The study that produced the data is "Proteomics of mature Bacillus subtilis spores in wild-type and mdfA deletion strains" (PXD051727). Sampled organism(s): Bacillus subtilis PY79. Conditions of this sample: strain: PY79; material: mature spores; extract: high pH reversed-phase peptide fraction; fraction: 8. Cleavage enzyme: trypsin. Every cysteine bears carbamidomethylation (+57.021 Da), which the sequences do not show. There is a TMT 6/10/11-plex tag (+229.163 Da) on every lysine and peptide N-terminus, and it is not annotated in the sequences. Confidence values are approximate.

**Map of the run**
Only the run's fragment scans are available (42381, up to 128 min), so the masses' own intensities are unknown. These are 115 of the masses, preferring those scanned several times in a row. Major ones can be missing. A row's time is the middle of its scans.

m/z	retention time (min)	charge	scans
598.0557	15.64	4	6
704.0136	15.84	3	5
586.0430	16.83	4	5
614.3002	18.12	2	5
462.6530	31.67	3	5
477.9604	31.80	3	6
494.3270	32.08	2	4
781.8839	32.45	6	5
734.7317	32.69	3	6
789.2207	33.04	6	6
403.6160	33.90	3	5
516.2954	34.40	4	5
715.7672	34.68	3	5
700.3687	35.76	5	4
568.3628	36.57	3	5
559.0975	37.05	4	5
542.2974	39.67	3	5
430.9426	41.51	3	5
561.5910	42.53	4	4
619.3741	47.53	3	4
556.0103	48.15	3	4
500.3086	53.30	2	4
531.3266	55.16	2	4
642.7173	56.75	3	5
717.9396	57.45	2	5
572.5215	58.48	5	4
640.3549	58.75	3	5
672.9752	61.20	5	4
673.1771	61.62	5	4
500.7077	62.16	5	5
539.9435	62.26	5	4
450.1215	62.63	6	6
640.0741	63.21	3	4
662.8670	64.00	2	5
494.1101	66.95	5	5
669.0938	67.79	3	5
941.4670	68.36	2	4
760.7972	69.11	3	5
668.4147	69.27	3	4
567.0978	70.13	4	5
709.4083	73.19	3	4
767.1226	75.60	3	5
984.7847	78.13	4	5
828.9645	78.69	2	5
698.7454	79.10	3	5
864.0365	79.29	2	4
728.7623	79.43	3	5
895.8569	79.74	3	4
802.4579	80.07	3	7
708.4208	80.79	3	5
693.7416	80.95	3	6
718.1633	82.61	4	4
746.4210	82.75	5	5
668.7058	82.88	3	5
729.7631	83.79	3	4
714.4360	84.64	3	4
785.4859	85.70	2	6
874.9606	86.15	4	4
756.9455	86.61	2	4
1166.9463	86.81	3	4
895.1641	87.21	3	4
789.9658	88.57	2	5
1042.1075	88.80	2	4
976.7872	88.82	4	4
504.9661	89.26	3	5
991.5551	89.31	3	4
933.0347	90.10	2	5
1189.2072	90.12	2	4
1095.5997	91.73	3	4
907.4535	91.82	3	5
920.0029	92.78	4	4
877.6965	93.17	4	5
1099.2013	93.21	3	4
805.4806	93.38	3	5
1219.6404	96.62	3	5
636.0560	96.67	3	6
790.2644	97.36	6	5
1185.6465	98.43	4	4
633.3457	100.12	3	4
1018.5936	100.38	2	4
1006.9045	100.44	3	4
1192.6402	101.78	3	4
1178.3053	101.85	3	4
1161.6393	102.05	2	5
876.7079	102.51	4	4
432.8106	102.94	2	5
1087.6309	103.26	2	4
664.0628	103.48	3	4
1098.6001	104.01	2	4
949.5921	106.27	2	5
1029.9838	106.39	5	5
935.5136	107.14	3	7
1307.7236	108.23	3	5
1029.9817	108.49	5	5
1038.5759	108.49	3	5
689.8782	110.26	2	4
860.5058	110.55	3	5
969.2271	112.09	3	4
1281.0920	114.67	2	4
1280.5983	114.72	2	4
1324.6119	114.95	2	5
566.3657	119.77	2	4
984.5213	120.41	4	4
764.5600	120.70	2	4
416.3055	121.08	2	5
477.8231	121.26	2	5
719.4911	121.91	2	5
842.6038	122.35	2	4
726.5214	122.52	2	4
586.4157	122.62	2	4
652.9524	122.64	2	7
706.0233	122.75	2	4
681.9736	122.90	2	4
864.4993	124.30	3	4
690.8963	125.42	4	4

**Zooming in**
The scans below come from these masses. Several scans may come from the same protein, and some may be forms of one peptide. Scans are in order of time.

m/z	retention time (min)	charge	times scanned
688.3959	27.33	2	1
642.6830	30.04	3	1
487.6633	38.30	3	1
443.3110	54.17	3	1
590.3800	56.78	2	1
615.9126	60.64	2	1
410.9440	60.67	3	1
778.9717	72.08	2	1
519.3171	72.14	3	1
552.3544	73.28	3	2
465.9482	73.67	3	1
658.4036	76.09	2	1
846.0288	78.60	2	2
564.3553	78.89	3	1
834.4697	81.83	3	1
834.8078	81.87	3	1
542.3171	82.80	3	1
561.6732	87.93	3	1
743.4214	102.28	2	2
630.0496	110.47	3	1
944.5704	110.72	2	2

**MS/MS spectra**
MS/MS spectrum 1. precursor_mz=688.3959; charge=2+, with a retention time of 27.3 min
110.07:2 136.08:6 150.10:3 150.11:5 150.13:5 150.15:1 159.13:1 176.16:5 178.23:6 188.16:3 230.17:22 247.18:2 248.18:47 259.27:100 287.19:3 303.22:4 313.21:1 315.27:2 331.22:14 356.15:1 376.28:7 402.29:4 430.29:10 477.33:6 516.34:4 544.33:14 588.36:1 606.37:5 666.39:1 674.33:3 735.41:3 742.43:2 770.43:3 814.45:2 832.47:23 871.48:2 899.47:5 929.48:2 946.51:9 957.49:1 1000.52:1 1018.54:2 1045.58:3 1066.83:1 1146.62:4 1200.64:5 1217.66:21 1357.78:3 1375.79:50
Peak identities:
  230.17 cleaved tag
  303.22 a(1)
  331.22 b(1)
  356.15 int PEE
  376.28 y(1)
  402.29 a(2)
  430.29 b(2)
  477.33 y(2)
  516.34 a(3)
  544.33 b(3)
  588.36 y(3)-H2O
  606.37 y(3)
  735.41 y(4)
  742.43 a(5)
  770.43 b(5)
  814.45 y(5)-H2O
  832.47 y(5)
  871.48 a(6)
  899.47 b(6)
  929.48 y(6)-NH3
  946.51 y(6)
  1000.52 b(7)
  1045.58 y(7)
  1375.79 p
Match: TVNPEETK
Estimated probability: 0.99
Competing matches: none close
From: tRNA threonylcarbamoyladenosine biosynthesis protein TsaE (tsaE, O05515)

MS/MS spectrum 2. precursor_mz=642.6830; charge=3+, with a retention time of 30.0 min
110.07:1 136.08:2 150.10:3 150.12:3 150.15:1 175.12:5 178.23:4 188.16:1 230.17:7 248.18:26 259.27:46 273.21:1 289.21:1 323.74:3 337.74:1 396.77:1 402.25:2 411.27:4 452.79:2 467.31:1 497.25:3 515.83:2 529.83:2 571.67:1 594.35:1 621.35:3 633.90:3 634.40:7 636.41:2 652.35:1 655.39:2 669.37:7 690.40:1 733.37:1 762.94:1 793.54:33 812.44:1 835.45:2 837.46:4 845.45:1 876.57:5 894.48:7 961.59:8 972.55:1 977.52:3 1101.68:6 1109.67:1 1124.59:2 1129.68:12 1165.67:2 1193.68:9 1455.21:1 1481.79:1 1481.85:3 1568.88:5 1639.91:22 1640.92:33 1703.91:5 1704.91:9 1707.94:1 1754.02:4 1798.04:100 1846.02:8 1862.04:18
Peak identities:
  175.12 y(1)
  230.17 cleaved tag
  289.21 a(1)
  337.74 b(2)(2+)
  402.25 y(3)
  411.27 b(3)(2+)
  621.35 p-CH4SO(3+)
  669.37 y(6)-CH4SO
  733.37 y(6)
  793.54 a(3)
  837.46 y(8)-CH4SO
  894.48 y(9)-CH4SO
  961.59 b(5)-CH4SO
  1129.68 b(7)-CH4SO
  1193.68 b(7)
Match: SKFM[+15.9949]GPAPM[+15.9949]SQVR
Estimated probability: 0.90
Competing matches: none close
From: Succinate dehydrogenase iron-sulfur subunit (sdhB, P08066)

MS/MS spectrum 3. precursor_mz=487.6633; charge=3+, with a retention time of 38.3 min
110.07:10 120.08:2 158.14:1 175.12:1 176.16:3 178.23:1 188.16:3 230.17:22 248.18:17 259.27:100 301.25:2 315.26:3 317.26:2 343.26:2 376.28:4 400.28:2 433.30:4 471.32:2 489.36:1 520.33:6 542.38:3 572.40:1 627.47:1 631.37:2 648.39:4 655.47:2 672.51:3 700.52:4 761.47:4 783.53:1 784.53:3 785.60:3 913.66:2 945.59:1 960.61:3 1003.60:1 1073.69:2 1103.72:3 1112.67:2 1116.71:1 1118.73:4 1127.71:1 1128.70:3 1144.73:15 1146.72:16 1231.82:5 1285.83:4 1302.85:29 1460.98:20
Peak identities:
  230.17 cleaved tag
  315.26 a(1)
  343.26 b(1)
  376.28 y(1)
  433.30 y(2)
  520.33 y(3)
  631.37 y(4)-NH3
  648.39 y(4)
  700.52 b(2)
  761.47 y(5)
  785.60 a(3)
  1118.73 y(6)
  1460.98 p
Match: LKLQSGK
Estimated probability: 0.90
Competing matches: none close
From: Putative RNA methyltransferase YpsC (ypsC, P50840)

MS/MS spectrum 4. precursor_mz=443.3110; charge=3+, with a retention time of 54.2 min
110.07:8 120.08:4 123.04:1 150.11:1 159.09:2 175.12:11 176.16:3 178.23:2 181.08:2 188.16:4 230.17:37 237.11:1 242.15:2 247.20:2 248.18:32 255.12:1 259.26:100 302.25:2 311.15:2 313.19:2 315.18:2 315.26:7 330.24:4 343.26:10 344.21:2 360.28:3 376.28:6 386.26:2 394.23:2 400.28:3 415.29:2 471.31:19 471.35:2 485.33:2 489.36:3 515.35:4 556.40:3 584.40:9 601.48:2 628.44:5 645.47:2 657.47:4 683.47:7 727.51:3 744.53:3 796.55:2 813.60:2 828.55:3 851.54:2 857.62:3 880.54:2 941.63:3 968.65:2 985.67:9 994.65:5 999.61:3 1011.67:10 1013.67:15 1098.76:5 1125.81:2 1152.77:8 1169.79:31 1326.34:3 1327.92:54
Peak identities:
  175.12 y(1)
  230.17 cleaved tag
  315.26 a(1)
  343.26 b(1)
  471.31 b(2)
  515.35 y(2)-NH3
  556.40 a(3)
  584.40 b(3)
  628.44 y(3)-NH3
  645.47 y(3)
  683.47 b(4)
  727.51 y(4)-NH3
  744.53 y(4)
  796.55 b(5)
  857.62 y(5)
  968.65 y(6)-NH3
  985.67 y(6)
  1327.92 p
Match: LQIVIKR
Estimated probability: 0.99
Competing matches: none close
From: tRNA threonylcarbamoyladenosine biosynthesis protein TsaE (tsaE, O05515)

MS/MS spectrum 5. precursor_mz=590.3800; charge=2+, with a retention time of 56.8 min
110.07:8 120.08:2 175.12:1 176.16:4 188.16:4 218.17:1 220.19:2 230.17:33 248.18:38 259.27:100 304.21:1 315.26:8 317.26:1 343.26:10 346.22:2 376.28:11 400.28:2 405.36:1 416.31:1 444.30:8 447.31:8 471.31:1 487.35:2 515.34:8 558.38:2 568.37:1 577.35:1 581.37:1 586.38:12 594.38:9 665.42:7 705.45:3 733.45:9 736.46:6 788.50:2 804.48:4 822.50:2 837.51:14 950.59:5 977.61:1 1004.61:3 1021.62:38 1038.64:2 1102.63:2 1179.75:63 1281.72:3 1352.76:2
Peak identities:
  120.08 F immonium
  230.17 cleaved tag
  315.26 a(1)
  343.26 b(1)
  376.28 y(1)
  416.31 a(2)
  444.30 b(2)
  447.31 y(2)
  487.35 a(3)
  515.34 b(3)
  558.38 a(4)
  568.37 b(4)-H2O
  581.37 p-H2O(2+)
  586.38 b(4)
  594.38 y(3)
  665.42 y(4)
  705.45 a(5)
  733.45 b(5)
  736.46 y(5)
  804.48 b(6)
  837.51 y(6)
  1179.75 p
Match: LTAAFAK
Estimated probability: 0.99
Competing matches: none close
From: tRNA threonylcarbamoyladenosine biosynthesis protein TsaE (tsaE, O05515)

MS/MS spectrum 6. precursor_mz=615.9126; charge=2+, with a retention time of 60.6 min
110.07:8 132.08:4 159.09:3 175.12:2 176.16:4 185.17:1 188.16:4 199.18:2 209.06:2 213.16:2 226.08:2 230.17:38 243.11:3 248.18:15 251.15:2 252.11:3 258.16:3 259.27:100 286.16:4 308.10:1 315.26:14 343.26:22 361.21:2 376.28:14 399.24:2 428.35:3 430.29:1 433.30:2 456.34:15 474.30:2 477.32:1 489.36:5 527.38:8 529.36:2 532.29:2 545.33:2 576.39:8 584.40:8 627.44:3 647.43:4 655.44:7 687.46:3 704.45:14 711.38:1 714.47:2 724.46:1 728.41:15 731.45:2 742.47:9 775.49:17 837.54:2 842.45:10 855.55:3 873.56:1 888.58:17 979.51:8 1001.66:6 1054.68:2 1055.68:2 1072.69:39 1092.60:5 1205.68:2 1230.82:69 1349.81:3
Peak identities:
  230.17 cleaved tag
  315.26 a(1)
  343.26 b(1)
  376.28 y(1)
  428.35 a(2)
  456.34 b(2)
  489.36 y(2)
  527.38 b(3)
  576.39 y(3)
  584.40 b(4)
  627.44 a(5)
  647.43 y(4)
  655.44 b(5)
  704.45 y(5)
  714.47 a(6)
  724.46 b(6)-H2O
  742.47 b(6)
  775.49 y(6)
  837.54 b(7)-H2O
  855.55 b(7)
  888.58 y(7)
  1230.82 p
Match: LLAGASLK
Estimated probability: 0.99
Competing matches: none close
From: Carbamoyl phosphate synthase arginine-specific large chain (carB, P18185)

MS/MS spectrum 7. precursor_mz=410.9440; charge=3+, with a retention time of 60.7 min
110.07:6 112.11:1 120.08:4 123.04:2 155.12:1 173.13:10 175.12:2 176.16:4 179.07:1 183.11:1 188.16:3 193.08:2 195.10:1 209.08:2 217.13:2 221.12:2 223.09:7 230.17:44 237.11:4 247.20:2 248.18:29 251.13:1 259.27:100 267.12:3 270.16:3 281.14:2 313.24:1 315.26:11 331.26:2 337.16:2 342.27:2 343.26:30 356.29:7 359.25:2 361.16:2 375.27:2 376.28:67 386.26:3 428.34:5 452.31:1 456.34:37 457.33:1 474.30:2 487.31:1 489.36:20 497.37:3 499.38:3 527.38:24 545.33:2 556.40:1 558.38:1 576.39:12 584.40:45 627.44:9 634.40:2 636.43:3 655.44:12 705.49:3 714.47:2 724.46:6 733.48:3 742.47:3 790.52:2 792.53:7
The same neutral mass as scan 6, at another charge and at about the same time. Shared peaks include scan 6's b(2), b(3), b(4), b(5), b(6), y(1), y(2) and y(3).
Peak identities:
  230.17 cleaved tag
  315.26 a(1)
  343.26 b(1)
  359.25 y(1)-NH3
  376.28 y(1)
  428.34 a(2)
  456.34 b(2)
  489.36 y(2)
  499.38 a(3)
  527.38 b(3)
  556.40 a(4)
  558.38 y(3)-H2O
  576.39 y(3)
  584.40 b(4)
  627.44 a(5)
  655.44 b(5)
  714.47 a(6)
  724.46 b(6)-H2O
  742.47 b(6)
Match: LLAGASLK
Estimated probability: 0.99
Competing matches: none close
From: Carbamoyl phosphate synthase arginine-specific large chain (carB, P18185)

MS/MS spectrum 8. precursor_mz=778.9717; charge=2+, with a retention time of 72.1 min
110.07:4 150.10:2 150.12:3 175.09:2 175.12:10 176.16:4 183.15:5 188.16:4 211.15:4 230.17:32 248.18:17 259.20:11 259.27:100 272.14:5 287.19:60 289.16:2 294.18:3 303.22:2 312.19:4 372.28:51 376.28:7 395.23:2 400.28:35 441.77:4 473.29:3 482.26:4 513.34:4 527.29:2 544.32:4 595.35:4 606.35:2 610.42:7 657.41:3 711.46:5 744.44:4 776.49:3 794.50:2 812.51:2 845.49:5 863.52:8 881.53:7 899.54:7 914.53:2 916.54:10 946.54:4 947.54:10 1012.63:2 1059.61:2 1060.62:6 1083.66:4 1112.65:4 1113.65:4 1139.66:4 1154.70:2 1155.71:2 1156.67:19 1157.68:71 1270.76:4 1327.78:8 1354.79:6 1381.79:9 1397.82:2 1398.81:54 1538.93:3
Peak identities:
  175.12 y(1)
  230.17 cleaved tag
  259.20 a(1)
  272.14 y(2)-NH3
  287.19 b(1)
  289.16 y(2)
  294.18 int PLT-H2O
  312.19 int PLT
  372.28 a(2)
  400.28 b(2)
  473.29 y(4)
  527.29 y(5)-NH3
  544.32 y(5)
  610.42 b(4)
  657.41 y(6)
  711.46 b(5)
  744.44 y(7)
  794.50 b(6)-H2O
  812.51 b(6)
  845.49 y(8)
  881.53 b(7)-H2O
  899.54 b(7)
  946.54 y(9)
  947.54 y(9) M+1
  1012.63 b(8)
  1059.61 y(10)
  1060.62 y(10) M+1
  1083.66 b(9)
  1154.70 b(10)
  1155.71 b(10) M+1
  1156.67 y(11)
  1157.68 y(11) M+1
Match: GIPLTTSIAALNR as its M+1 isotope
Estimated probability: 0.99
Competing matches: none close
From: Succinate dehydrogenase iron-sulfur subunit (sdhB, P08066)

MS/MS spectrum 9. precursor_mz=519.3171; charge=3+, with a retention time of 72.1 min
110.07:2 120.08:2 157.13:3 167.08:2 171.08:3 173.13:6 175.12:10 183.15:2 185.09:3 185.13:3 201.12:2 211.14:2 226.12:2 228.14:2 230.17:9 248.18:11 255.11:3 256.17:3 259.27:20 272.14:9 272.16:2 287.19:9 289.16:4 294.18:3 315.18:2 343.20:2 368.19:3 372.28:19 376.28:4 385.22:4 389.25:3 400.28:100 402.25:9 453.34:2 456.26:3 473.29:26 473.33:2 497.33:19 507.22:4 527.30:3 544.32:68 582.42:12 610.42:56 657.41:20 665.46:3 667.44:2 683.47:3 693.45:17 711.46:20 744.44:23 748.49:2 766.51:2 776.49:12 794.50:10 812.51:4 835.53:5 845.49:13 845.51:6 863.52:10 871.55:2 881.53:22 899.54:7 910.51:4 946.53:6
Peak identities:
  157.13 int IA-CO
  173.13 int SI-CO
  175.12 y(1)
  183.15 int IP-CO
  185.13 int IA
  201.12 int SI
  211.14 int IP
  228.14 int LN
  230.17 cleaved tag
  256.17 int IAA
  272.14 y(2)-NH3
  272.16 int SIA
  287.19 b(1)
  289.16 y(2)
  343.20 int SIAA
  372.28 a(2)
  385.22 y(3)-NH3
  400.28 b(2)
  402.25 y(3)
  456.26 y(4)-NH3
  473.29 y(4)
  497.33 b(3)
  527.30 y(5)-NH3
  544.32 y(5)
  582.42 a(4)
  610.42 b(4)
  657.41 y(6)
  683.47 a(5)
  693.45 b(5)-H2O
  711.46 b(5)
  744.44 y(7)
  794.50 b(6)-H2O
  812.51 b(6)
  845.49 y(8)
  871.55 a(7)
  881.53 b(7)-H2O
  899.54 b(7)
  946.53 y(9)
Match: GIPLTTSIAALNR
Estimated probability: 0.99
Competing matches: none close
From: Succinate dehydrogenase iron-sulfur subunit (sdhB, P08066)

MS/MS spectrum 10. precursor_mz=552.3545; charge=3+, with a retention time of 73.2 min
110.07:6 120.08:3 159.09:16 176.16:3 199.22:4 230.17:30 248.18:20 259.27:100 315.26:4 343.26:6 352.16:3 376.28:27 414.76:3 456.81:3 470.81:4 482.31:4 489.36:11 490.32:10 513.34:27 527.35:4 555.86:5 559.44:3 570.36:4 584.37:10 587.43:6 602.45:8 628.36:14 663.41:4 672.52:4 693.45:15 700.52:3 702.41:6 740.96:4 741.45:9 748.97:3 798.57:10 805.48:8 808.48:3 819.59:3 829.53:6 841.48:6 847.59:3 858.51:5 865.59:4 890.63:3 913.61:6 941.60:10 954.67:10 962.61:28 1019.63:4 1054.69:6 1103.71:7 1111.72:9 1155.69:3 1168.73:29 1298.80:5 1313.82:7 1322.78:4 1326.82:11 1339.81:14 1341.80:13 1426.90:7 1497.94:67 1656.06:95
Peak identities:
  120.08 F immonium
  230.17 cleaved tag
  376.28 y(1)
  489.36 y(2)
  559.44 a(1)
  587.43 b(1)
  672.52 a(2)
  693.45 y(4)
  700.52 b(2)
  808.48 y(5)
  819.59 a(3)
  847.59 b(3)
  962.61 b(4)
  1019.63 b(5)
Match: KLFN[+0.9840]GFIK
Estimated probability: 0.90
Competing matches: none close
From: Putative RNA methyltransferase YpsC (ypsC, P50840)

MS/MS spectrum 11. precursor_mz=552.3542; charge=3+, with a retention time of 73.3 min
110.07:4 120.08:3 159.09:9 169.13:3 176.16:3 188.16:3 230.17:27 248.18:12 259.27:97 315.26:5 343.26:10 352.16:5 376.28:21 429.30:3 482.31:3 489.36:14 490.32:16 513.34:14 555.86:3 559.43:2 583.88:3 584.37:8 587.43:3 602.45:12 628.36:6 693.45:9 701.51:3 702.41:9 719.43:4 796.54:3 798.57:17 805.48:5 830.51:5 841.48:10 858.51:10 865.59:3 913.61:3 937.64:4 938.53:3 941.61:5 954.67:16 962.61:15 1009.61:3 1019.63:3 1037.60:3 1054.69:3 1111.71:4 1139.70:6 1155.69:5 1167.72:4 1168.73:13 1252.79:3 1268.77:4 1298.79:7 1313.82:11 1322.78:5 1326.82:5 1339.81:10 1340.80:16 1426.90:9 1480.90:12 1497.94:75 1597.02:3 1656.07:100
The same precursor as scan 10 and at about the same time. Shared peaks include that scan's b(1), b(4), b(5), y(1), y(2) and y(4).
Peak identities:
  120.08 F immonium
  230.17 cleaved tag
  376.28 y(1)
  489.36 y(2)
  559.43 a(1)
  587.43 b(1)
  693.45 y(4)
  962.61 b(4)
  1019.63 b(5)
Match: KLFN[+0.9840]GFIK
Estimated probability: 0.75
Competing matches: none close
From: Putative RNA methyltransferase YpsC (ypsC, P50840), if the peptide is right

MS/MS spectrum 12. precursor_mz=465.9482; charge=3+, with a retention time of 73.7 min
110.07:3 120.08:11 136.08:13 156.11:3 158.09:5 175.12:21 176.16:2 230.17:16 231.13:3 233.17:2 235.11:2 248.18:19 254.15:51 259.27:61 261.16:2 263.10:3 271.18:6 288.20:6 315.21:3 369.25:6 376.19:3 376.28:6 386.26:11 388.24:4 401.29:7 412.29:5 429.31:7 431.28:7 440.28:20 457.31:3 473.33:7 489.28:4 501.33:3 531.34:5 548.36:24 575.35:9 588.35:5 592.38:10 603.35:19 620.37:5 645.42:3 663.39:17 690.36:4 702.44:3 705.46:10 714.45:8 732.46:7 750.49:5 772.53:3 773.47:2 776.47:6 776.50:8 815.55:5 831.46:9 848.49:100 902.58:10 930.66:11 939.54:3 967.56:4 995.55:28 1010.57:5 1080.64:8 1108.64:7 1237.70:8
Peak identities:
  120.08 F immonium
  136.08 Y immonium
  158.09 y(1)-NH3
  175.12 y(1)
  230.17 cleaved tag
  233.17 int FL-CO
  235.11 int AY
  261.16 int FL
  263.10 int DF
  271.18 y(2)-NH3
  288.20 y(2)
  376.19 int LDF
  401.29 y(3)
  429.31 a(2)
  440.28 b(2)-NH3
  457.31 b(2)
  489.28 b(6)-H2O(2+)
  531.34 y(4)-NH3
  548.36 y(4)
  592.38 a(3)
  603.35 b(3)-NH3
  663.39 y(5)
  776.47 y(6)
  831.46 b(5)-NH3
  848.49 b(5)
  939.54 y(7)
  967.56 a(6)
  995.55 b(6)
  1010.57 y(8)
  1080.64 a(7)
  1108.64 b(7)
Match: RAYLDFLLR
Estimated probability: 0.99
Competing matches: none close
From: Protein EcsB (ecsB, P55340)

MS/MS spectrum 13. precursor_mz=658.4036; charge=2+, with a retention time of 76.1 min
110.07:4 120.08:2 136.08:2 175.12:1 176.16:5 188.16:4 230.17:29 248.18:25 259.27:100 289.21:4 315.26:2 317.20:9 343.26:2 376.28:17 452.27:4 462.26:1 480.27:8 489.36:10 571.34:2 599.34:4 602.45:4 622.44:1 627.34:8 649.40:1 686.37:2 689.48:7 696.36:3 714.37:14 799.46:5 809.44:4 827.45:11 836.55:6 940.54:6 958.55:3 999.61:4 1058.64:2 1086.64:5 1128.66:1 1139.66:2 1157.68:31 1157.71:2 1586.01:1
Peak identities:
  120.08 F immonium
  136.08 Y immonium
  230.17 cleaved tag
  289.21 a(1)
  317.20 b(1)
  376.28 y(1)
  452.27 a(2)
  462.26 b(2)-H2O
  480.27 b(2)
  489.36 y(2)
  599.34 a(3)
  602.45 y(3)
  627.34 b(3)
  649.40 p-H2O(2+)
  686.37 a(4)
  689.48 y(4)
  696.36 b(4)-H2O
  714.37 b(4)
  799.46 a(5)
  809.44 b(5)-H2O
  827.45 b(5)
  836.55 y(5)
  940.54 b(6)
  999.61 y(6)
Match: SYFSLLK
Estimated probability: 0.99
Competing matches: none close
From: Protein EcsB (ecsB, P55340)

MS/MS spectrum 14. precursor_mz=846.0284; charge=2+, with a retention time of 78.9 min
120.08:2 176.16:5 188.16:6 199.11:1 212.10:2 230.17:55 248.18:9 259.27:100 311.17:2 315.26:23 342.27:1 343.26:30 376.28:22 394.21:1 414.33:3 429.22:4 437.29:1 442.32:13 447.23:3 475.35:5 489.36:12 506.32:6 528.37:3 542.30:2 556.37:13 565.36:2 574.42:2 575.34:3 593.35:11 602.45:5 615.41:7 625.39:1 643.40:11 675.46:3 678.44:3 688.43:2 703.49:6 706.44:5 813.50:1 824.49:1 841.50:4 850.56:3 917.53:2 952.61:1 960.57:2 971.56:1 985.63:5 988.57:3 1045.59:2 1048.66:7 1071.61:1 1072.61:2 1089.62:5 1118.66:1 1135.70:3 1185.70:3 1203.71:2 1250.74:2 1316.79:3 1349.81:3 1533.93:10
Peak identities:
  120.08 F immonium
  230.17 cleaved tag
  315.26 a(1)
  343.26 b(1)
  376.28 y(1)
  414.33 a(2)
  442.32 b(2)
  447.23 int PTFT
  489.36 y(2)
  528.37 a(3)
  556.37 b(3)
  602.45 y(3)
  615.41 a(4)
  625.39 b(4)-H2O
  643.40 b(4)
  703.49 y(4)
  813.50 a(6)
  841.50 b(6)
  850.56 y(5)
  960.57 a(7)
  988.57 b(7)
  1048.66 y(7)
  1071.61 b(8)-H2O
  1089.62 b(8)
  1118.66 y(8)-NH3
  1135.70 y(8)
Match: IVNSPTFTIIK
Estimated probability: 0.99
Competing matches: none close
From: tRNA threonylcarbamoyladenosine biosynthesis protein TsaE (tsaE, O05515)
Another precursor seems to contribute: LYSLPNVTVVK, charge 2, m/z 846.03; its peaks: y(2) 475.35, b(2) 506.32, y(3) 574.42, b(3) 593.35, y(4) 675.46, b(4) 706.44, b(6) 917.53, y(7) 985.63

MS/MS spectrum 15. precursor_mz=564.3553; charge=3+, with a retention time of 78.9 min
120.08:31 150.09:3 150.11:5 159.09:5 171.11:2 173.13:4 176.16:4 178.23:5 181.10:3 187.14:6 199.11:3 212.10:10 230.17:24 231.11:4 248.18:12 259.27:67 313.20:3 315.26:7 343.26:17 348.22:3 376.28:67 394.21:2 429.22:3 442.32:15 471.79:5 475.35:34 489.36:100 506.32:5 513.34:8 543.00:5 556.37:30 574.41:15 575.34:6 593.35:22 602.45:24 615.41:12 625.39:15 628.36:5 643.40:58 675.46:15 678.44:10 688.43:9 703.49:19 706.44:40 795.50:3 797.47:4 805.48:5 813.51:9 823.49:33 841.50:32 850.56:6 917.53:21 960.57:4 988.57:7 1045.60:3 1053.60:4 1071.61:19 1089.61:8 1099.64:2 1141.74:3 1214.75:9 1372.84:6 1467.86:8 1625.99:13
The same neutral mass as scan 14, in a different charge state and at about the same time. Recurring here: scan 14's b(6), b(7), b(8), y(1), y(2), y(3), y(4) and y(5).
Peak identities:
  120.08 F immonium
  171.11 int PT-CO
  181.10 int PT-H2O
  199.11 int PT
  230.17 cleaved tag
  315.26 a(1)
  343.26 b(1)
  376.28 y(1)
  442.32 b(2)
  489.36 y(2)
  556.37 b(3)
  602.45 y(3)
  615.41 a(4)
  625.39 b(4)-H2O
  643.40 b(4)
  703.49 y(4)
  813.51 a(6)
  823.49 b(6)-H2O
  841.50 b(6)
  850.56 y(5)
  960.57 a(7)
  988.57 b(7)
  1071.61 b(8)-H2O
  1089.61 b(8)
Match: IVNSPTFTIIK
Estimated probability: 0.99
Competing matches: none close
From: tRNA threonylcarbamoyladenosine biosynthesis protein TsaE (tsaE, O05515)

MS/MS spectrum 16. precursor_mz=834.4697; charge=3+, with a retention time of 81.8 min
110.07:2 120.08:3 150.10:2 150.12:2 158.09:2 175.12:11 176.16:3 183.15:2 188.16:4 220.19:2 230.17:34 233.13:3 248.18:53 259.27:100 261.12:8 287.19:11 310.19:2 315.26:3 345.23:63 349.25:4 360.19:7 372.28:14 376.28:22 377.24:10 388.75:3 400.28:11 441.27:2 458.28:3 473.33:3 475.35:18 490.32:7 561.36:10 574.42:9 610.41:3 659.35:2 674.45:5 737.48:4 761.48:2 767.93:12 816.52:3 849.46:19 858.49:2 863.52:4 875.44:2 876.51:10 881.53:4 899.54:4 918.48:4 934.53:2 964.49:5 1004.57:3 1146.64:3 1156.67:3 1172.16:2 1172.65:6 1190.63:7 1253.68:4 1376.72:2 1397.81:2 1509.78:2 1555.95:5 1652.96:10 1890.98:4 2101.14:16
Against scan 9, this peptide measures about 945.46 Da heavier. Shared peaks include scan 9's b(1), b(2), b(4), b(7) and y(1).
Peak identities:
  120.08 F immonium
  158.09 y(1)-NH3
  175.12 y(1)
  230.17 cleaved tag
  287.19 b(1)
  372.28 a(2)
  400.28 b(2)
  610.41 b(4)
  849.46 y(7)
  881.53 b(7)-H2O
  899.54 b(7)
  934.53 b(16)(2+)
  964.49 y(8)
  1652.96 b(14)
Match: GIPLTTSIAALNRDTNLQAFR
Estimated probability: 0.90
Competing matches: none close
From: Succinate dehydrogenase iron-sulfur subunit (sdhB, P08066)

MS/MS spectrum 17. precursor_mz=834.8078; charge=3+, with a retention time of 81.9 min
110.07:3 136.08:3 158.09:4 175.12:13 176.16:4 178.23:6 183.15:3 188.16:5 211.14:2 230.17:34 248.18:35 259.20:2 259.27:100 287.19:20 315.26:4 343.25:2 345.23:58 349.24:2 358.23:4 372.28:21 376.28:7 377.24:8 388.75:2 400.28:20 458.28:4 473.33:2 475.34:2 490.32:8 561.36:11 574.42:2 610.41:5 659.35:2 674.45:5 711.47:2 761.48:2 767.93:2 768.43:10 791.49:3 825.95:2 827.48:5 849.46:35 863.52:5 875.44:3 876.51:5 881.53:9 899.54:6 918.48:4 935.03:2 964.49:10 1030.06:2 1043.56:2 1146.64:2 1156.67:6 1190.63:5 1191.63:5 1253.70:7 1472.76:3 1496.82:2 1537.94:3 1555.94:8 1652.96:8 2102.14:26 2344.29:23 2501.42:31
Peak identities:
  158.09 y(1)-NH3
  175.12 y(1)
  230.17 cleaved tag
  259.20 a(1)
  287.19 b(1)
  372.28 a(2)
  400.28 b(2)
  610.41 b(4)
  711.47 b(5)
  849.46 y(7)
  881.53 b(7)-H2O
  899.54 b(7)
  964.49 y(8)
  1472.76 y(13)-NH3
  1537.94 b(13)
  1652.96 b(14)
  2102.14 y(19)
  2501.42 p
Match: GIPLTTSIAALNRDTNLQAFR as its M+1 isotope
Estimated probability: 0.90
Competing matches: none close
From: Succinate dehydrogenase iron-sulfur subunit (sdhB, P08066)

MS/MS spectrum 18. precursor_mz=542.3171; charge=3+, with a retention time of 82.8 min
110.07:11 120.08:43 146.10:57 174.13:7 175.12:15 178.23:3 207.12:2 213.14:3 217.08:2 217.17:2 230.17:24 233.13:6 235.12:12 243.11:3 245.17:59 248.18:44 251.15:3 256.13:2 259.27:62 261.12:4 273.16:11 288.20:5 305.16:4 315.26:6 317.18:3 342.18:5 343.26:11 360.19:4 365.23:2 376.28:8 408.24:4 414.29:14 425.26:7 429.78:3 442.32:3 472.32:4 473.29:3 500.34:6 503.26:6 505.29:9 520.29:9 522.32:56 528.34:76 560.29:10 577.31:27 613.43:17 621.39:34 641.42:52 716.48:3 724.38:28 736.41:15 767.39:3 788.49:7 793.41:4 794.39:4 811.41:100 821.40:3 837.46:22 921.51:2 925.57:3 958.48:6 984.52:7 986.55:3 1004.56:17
Peak identities:
  110.07 H immonium
  120.08 F immonium
  175.12 y(1)
  207.12 int PH-CO
  213.14 y(3)(2+)
  217.08 int TD
  230.17 cleaved tag
  235.12 int PH
  251.15 int HL
  288.20 y(2)
  315.26 a(1)
  343.26 b(1)
  360.19 y(6)-NH3(2+)
  408.24 y(3)-NH3
  414.29 b(2)
  425.26 y(3)
  500.34 a(3)
  505.29 y(4)-NH3
  522.32 y(4)
  528.34 b(3)
  613.43 a(4)
  621.39 y(5)
  641.42 b(4)
  736.41 y(6)
  788.49 b(5)
  837.46 y(7)
  984.52 y(8)
  986.55 b(7)-H2O
  1004.56 b(7)
Match: IANLFTDVPHLR
Estimated probability: 0.99
Competing matches: none close
From: Protein EcsB (ecsB, P55340)

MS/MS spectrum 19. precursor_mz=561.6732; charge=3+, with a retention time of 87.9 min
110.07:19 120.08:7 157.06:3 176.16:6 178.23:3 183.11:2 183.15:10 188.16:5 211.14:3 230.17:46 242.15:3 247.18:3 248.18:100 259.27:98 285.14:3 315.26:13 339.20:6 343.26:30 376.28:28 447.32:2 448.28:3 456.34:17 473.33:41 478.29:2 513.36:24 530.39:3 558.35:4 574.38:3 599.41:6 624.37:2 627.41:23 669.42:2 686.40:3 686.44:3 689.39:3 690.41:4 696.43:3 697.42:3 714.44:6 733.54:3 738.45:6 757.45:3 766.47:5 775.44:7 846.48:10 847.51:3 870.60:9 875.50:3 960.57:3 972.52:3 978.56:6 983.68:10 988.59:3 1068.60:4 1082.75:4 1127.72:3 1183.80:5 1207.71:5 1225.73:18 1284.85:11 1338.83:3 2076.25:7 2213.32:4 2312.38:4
Peak identities: none made
Match: no peptide assigned

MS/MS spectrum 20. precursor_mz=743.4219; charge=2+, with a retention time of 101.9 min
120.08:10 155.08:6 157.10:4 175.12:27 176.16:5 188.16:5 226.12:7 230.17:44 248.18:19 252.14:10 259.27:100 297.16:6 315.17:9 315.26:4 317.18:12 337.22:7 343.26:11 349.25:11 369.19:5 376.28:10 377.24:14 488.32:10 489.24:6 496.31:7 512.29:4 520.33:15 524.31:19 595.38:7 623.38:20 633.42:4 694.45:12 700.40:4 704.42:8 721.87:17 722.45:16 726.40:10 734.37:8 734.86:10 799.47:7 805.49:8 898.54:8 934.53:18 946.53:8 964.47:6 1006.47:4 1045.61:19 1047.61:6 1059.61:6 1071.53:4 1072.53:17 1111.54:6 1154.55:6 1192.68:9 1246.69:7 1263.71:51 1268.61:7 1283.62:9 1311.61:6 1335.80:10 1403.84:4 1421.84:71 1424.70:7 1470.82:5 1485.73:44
Peak identities:
  120.08 F immonium
  175.12 y(1)
  230.17 cleaved tag
  349.25 a(1)
  377.24 b(1)
  488.32 y(4)
  496.31 a(2)
  524.31 b(2)
  595.38 a(3)
  623.38 b(3)
  694.45 a(4)
  700.40 y(6)-CH4SO
  722.45 b(4)
  799.47 y(7)-CH4SO
  805.49 b(5)-CH4SO
  898.54 y(8)-CH4SO
  934.53 b(6)-CH4SO
  1045.61 y(9)-CH4SO
  1047.61 b(7)-CH4SO
Match: FFVVM[+15.9949]ELLSR
Estimated probability: 0.99
Competing matches: none close
From: Carbamoyl phosphate synthase arginine-specific large chain (carB, P18185)

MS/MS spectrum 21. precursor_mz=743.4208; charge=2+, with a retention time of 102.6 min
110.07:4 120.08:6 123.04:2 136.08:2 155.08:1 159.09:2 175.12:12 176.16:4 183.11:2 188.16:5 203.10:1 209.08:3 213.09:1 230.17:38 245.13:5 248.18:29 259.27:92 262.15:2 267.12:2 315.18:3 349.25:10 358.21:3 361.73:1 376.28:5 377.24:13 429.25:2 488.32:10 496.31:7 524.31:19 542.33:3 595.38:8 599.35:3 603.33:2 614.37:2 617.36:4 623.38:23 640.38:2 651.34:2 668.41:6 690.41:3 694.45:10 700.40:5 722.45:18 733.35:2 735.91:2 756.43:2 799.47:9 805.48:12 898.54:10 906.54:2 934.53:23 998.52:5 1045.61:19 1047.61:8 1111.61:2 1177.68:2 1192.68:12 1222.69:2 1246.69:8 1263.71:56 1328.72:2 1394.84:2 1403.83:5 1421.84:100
The same precursor as scan 20. Shared peaks include scan 20's b(1), b(2), b(3), b(4), y(1) and y(4).
Peak identities:
  120.08 F immonium
  175.12 y(1)
  230.17 cleaved tag
  245.13 y(2)-NH3
  262.15 y(2)
  349.25 a(1)
  358.21 y(3)-NH3
  377.24 b(1)
  488.32 y(4)
  496.31 a(2)
  524.31 b(2)
  595.38 a(3)
  599.35 y(5)-H2O
  617.36 y(5)
  623.38 b(3)
  694.45 a(4)
  700.40 y(6)-CH4SO
  722.45 b(4)
  799.47 y(7)-CH4SO
  805.48 b(5)-CH4SO
  898.54 y(8)-CH4SO
  934.53 b(6)-CH4SO
  998.52 b(6)
  1045.61 y(9)-CH4SO
  1047.61 b(7)-CH4SO
  1111.61 b(7)
Match: FFVVM[+15.9949]ELLSR
Estimated probability: 0.99
Competing matches: none close
From: Carbamoyl phosphate synthase arginine-specific large chain (carB, P18185)

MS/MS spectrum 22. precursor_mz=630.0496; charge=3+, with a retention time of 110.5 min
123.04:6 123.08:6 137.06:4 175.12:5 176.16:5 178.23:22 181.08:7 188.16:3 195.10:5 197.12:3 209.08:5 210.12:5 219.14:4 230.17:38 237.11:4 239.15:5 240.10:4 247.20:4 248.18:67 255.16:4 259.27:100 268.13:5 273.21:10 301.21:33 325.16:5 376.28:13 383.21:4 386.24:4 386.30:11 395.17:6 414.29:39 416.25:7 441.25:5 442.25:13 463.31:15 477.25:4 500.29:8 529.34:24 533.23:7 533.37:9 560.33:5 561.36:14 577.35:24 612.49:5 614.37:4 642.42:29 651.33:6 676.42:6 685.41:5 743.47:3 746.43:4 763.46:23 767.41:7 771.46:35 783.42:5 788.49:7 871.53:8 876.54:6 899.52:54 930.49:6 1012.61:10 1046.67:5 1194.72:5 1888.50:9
Peak identities:
  230.17 cleaved tag
  376.28 y(1)
  416.25 b(1)
  463.31 y(2)
  529.34 b(2)
  560.33 y(3)-NH3
  577.35 y(3)
  642.42 b(3)
  676.42 y(4)
  743.47 a(4)
  746.43 y(5)-NH3
  763.46 y(5)
  771.46 b(4)
  871.53 a(5)
  876.54 y(6)
  899.52 b(5)
  1012.61 b(6)
  1194.72 b(8)-H2O
Match: WLIEQILSVNSK
Estimated probability: 0.99
Competing matches: none close
From: Protein phosphatase PrpC (prpC, O34779)

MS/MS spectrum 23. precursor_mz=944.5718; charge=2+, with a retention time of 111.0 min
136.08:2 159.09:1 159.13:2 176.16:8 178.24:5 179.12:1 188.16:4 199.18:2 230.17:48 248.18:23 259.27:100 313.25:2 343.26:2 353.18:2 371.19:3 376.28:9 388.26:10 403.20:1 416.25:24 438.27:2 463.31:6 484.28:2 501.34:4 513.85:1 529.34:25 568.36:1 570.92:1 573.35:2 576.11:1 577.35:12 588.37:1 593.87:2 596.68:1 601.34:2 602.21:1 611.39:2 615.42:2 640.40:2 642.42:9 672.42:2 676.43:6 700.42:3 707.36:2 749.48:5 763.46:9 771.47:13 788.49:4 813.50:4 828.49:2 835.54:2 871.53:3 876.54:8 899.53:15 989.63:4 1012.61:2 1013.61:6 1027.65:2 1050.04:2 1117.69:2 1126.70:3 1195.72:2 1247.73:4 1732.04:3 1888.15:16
The same neutral mass as scan 22, at another charge. Recurring here: that scan's b(5), b(6), y(1), y(2), y(3), y(4), y(5) and y(6).
Peak identities:
  159.09 W immonium
  230.17 cleaved tag
  353.18 int IEQ-H2O
  371.19 int IEQ
  376.28 y(1)
  388.26 a(1)
  416.25 b(1)
  463.31 y(2)
  484.28 int LIEQ
  501.34 a(2)
  529.34 b(2)
  577.35 y(3)
  642.42 b(3)
  676.43 y(4)
  763.46 y(5)
  771.47 b(4)
  871.53 a(5)
  876.54 y(6)
  899.53 b(5)
  989.63 y(7)
  1012.61 b(6)
  1117.69 y(8)
  1888.15 p
Match: WLIEQILSVNSK
Estimated probability: 0.99
Competing matches: none close
From: Protein phosphatase PrpC (prpC, O34779)

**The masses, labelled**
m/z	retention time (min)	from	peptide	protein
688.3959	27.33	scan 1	TVNPEETK	tsaE
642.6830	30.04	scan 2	SKFM[+15.9949]GPAPM[+15.9949]SQVR	sdhB
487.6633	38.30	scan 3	LKLQSGK	ypsC
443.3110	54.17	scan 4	LQIVIKR	tsaE
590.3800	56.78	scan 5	LTAAFAK	tsaE
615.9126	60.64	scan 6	LLAGASLK	carB
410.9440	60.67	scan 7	LLAGASLK	carB
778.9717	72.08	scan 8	GIPLTTSIAALNR as its M+1 isotope	sdhB
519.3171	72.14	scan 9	GIPLTTSIAALNR	sdhB
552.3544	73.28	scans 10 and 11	KLFN[+0.9840]GFIK	ypsC
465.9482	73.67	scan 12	RAYLDFLLR	ecsB
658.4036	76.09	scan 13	SYFSLLK	ecsB
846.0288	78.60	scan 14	IVNSPTFTIIK	tsaE
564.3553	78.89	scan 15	IVNSPTFTIIK	tsaE
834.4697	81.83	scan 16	GIPLTTSIAALNRDTNLQAFR	sdhB
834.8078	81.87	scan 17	GIPLTTSIAALNRDTNLQAFR as its M+1 isotope	sdhB
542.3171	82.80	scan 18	IANLFTDVPHLR	ecsB
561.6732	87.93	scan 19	unknown	-
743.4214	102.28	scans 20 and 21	FFVVM[+15.9949]ELLSR	carB
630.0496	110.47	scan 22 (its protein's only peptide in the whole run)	WLIEQILSVNSK	prpC (rests on one peptide)
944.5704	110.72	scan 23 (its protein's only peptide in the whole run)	WLIEQILSVNSK	prpC (rests on one peptide)

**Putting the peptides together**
- Scans 1, 4, 5, 14 and 15: 4 peptides of tRNA threonylcarbamoyladenosine biosynthesis protein TsaE (tsaE, O05515). These scans cover residues 8-15, 20-26, 57-67 and 120-126 of its 158 residues.
- Scans 2, 8, 9, 16 and 17: 3 peptides of Succinate dehydrogenase iron-sulfur subunit (sdhB, P08066). These scans cover residues 172-184 and 225-245 of its 253 residues.
- Scans 3 and 10: 2 peptides of Putative RNA methyltransferase YpsC (ypsC, P50840). These scans cover residues 121-127 and 358-365 of its 385 residues. Scan 11 may belong here too.
- Scans 6, 7, 20 and 21: 2 peptides of Carbamoyl phosphate synthase arginine-specific large chain (carB, P18185). These scans cover residues 432-441 and 861-868 of its 1030 residues.
- Scans 12, 13 and 18: 3 peptides of Protein EcsB (ecsB, P55340). These scans cover residues 235-246, 252-260 and 350-356 of its 408 residues.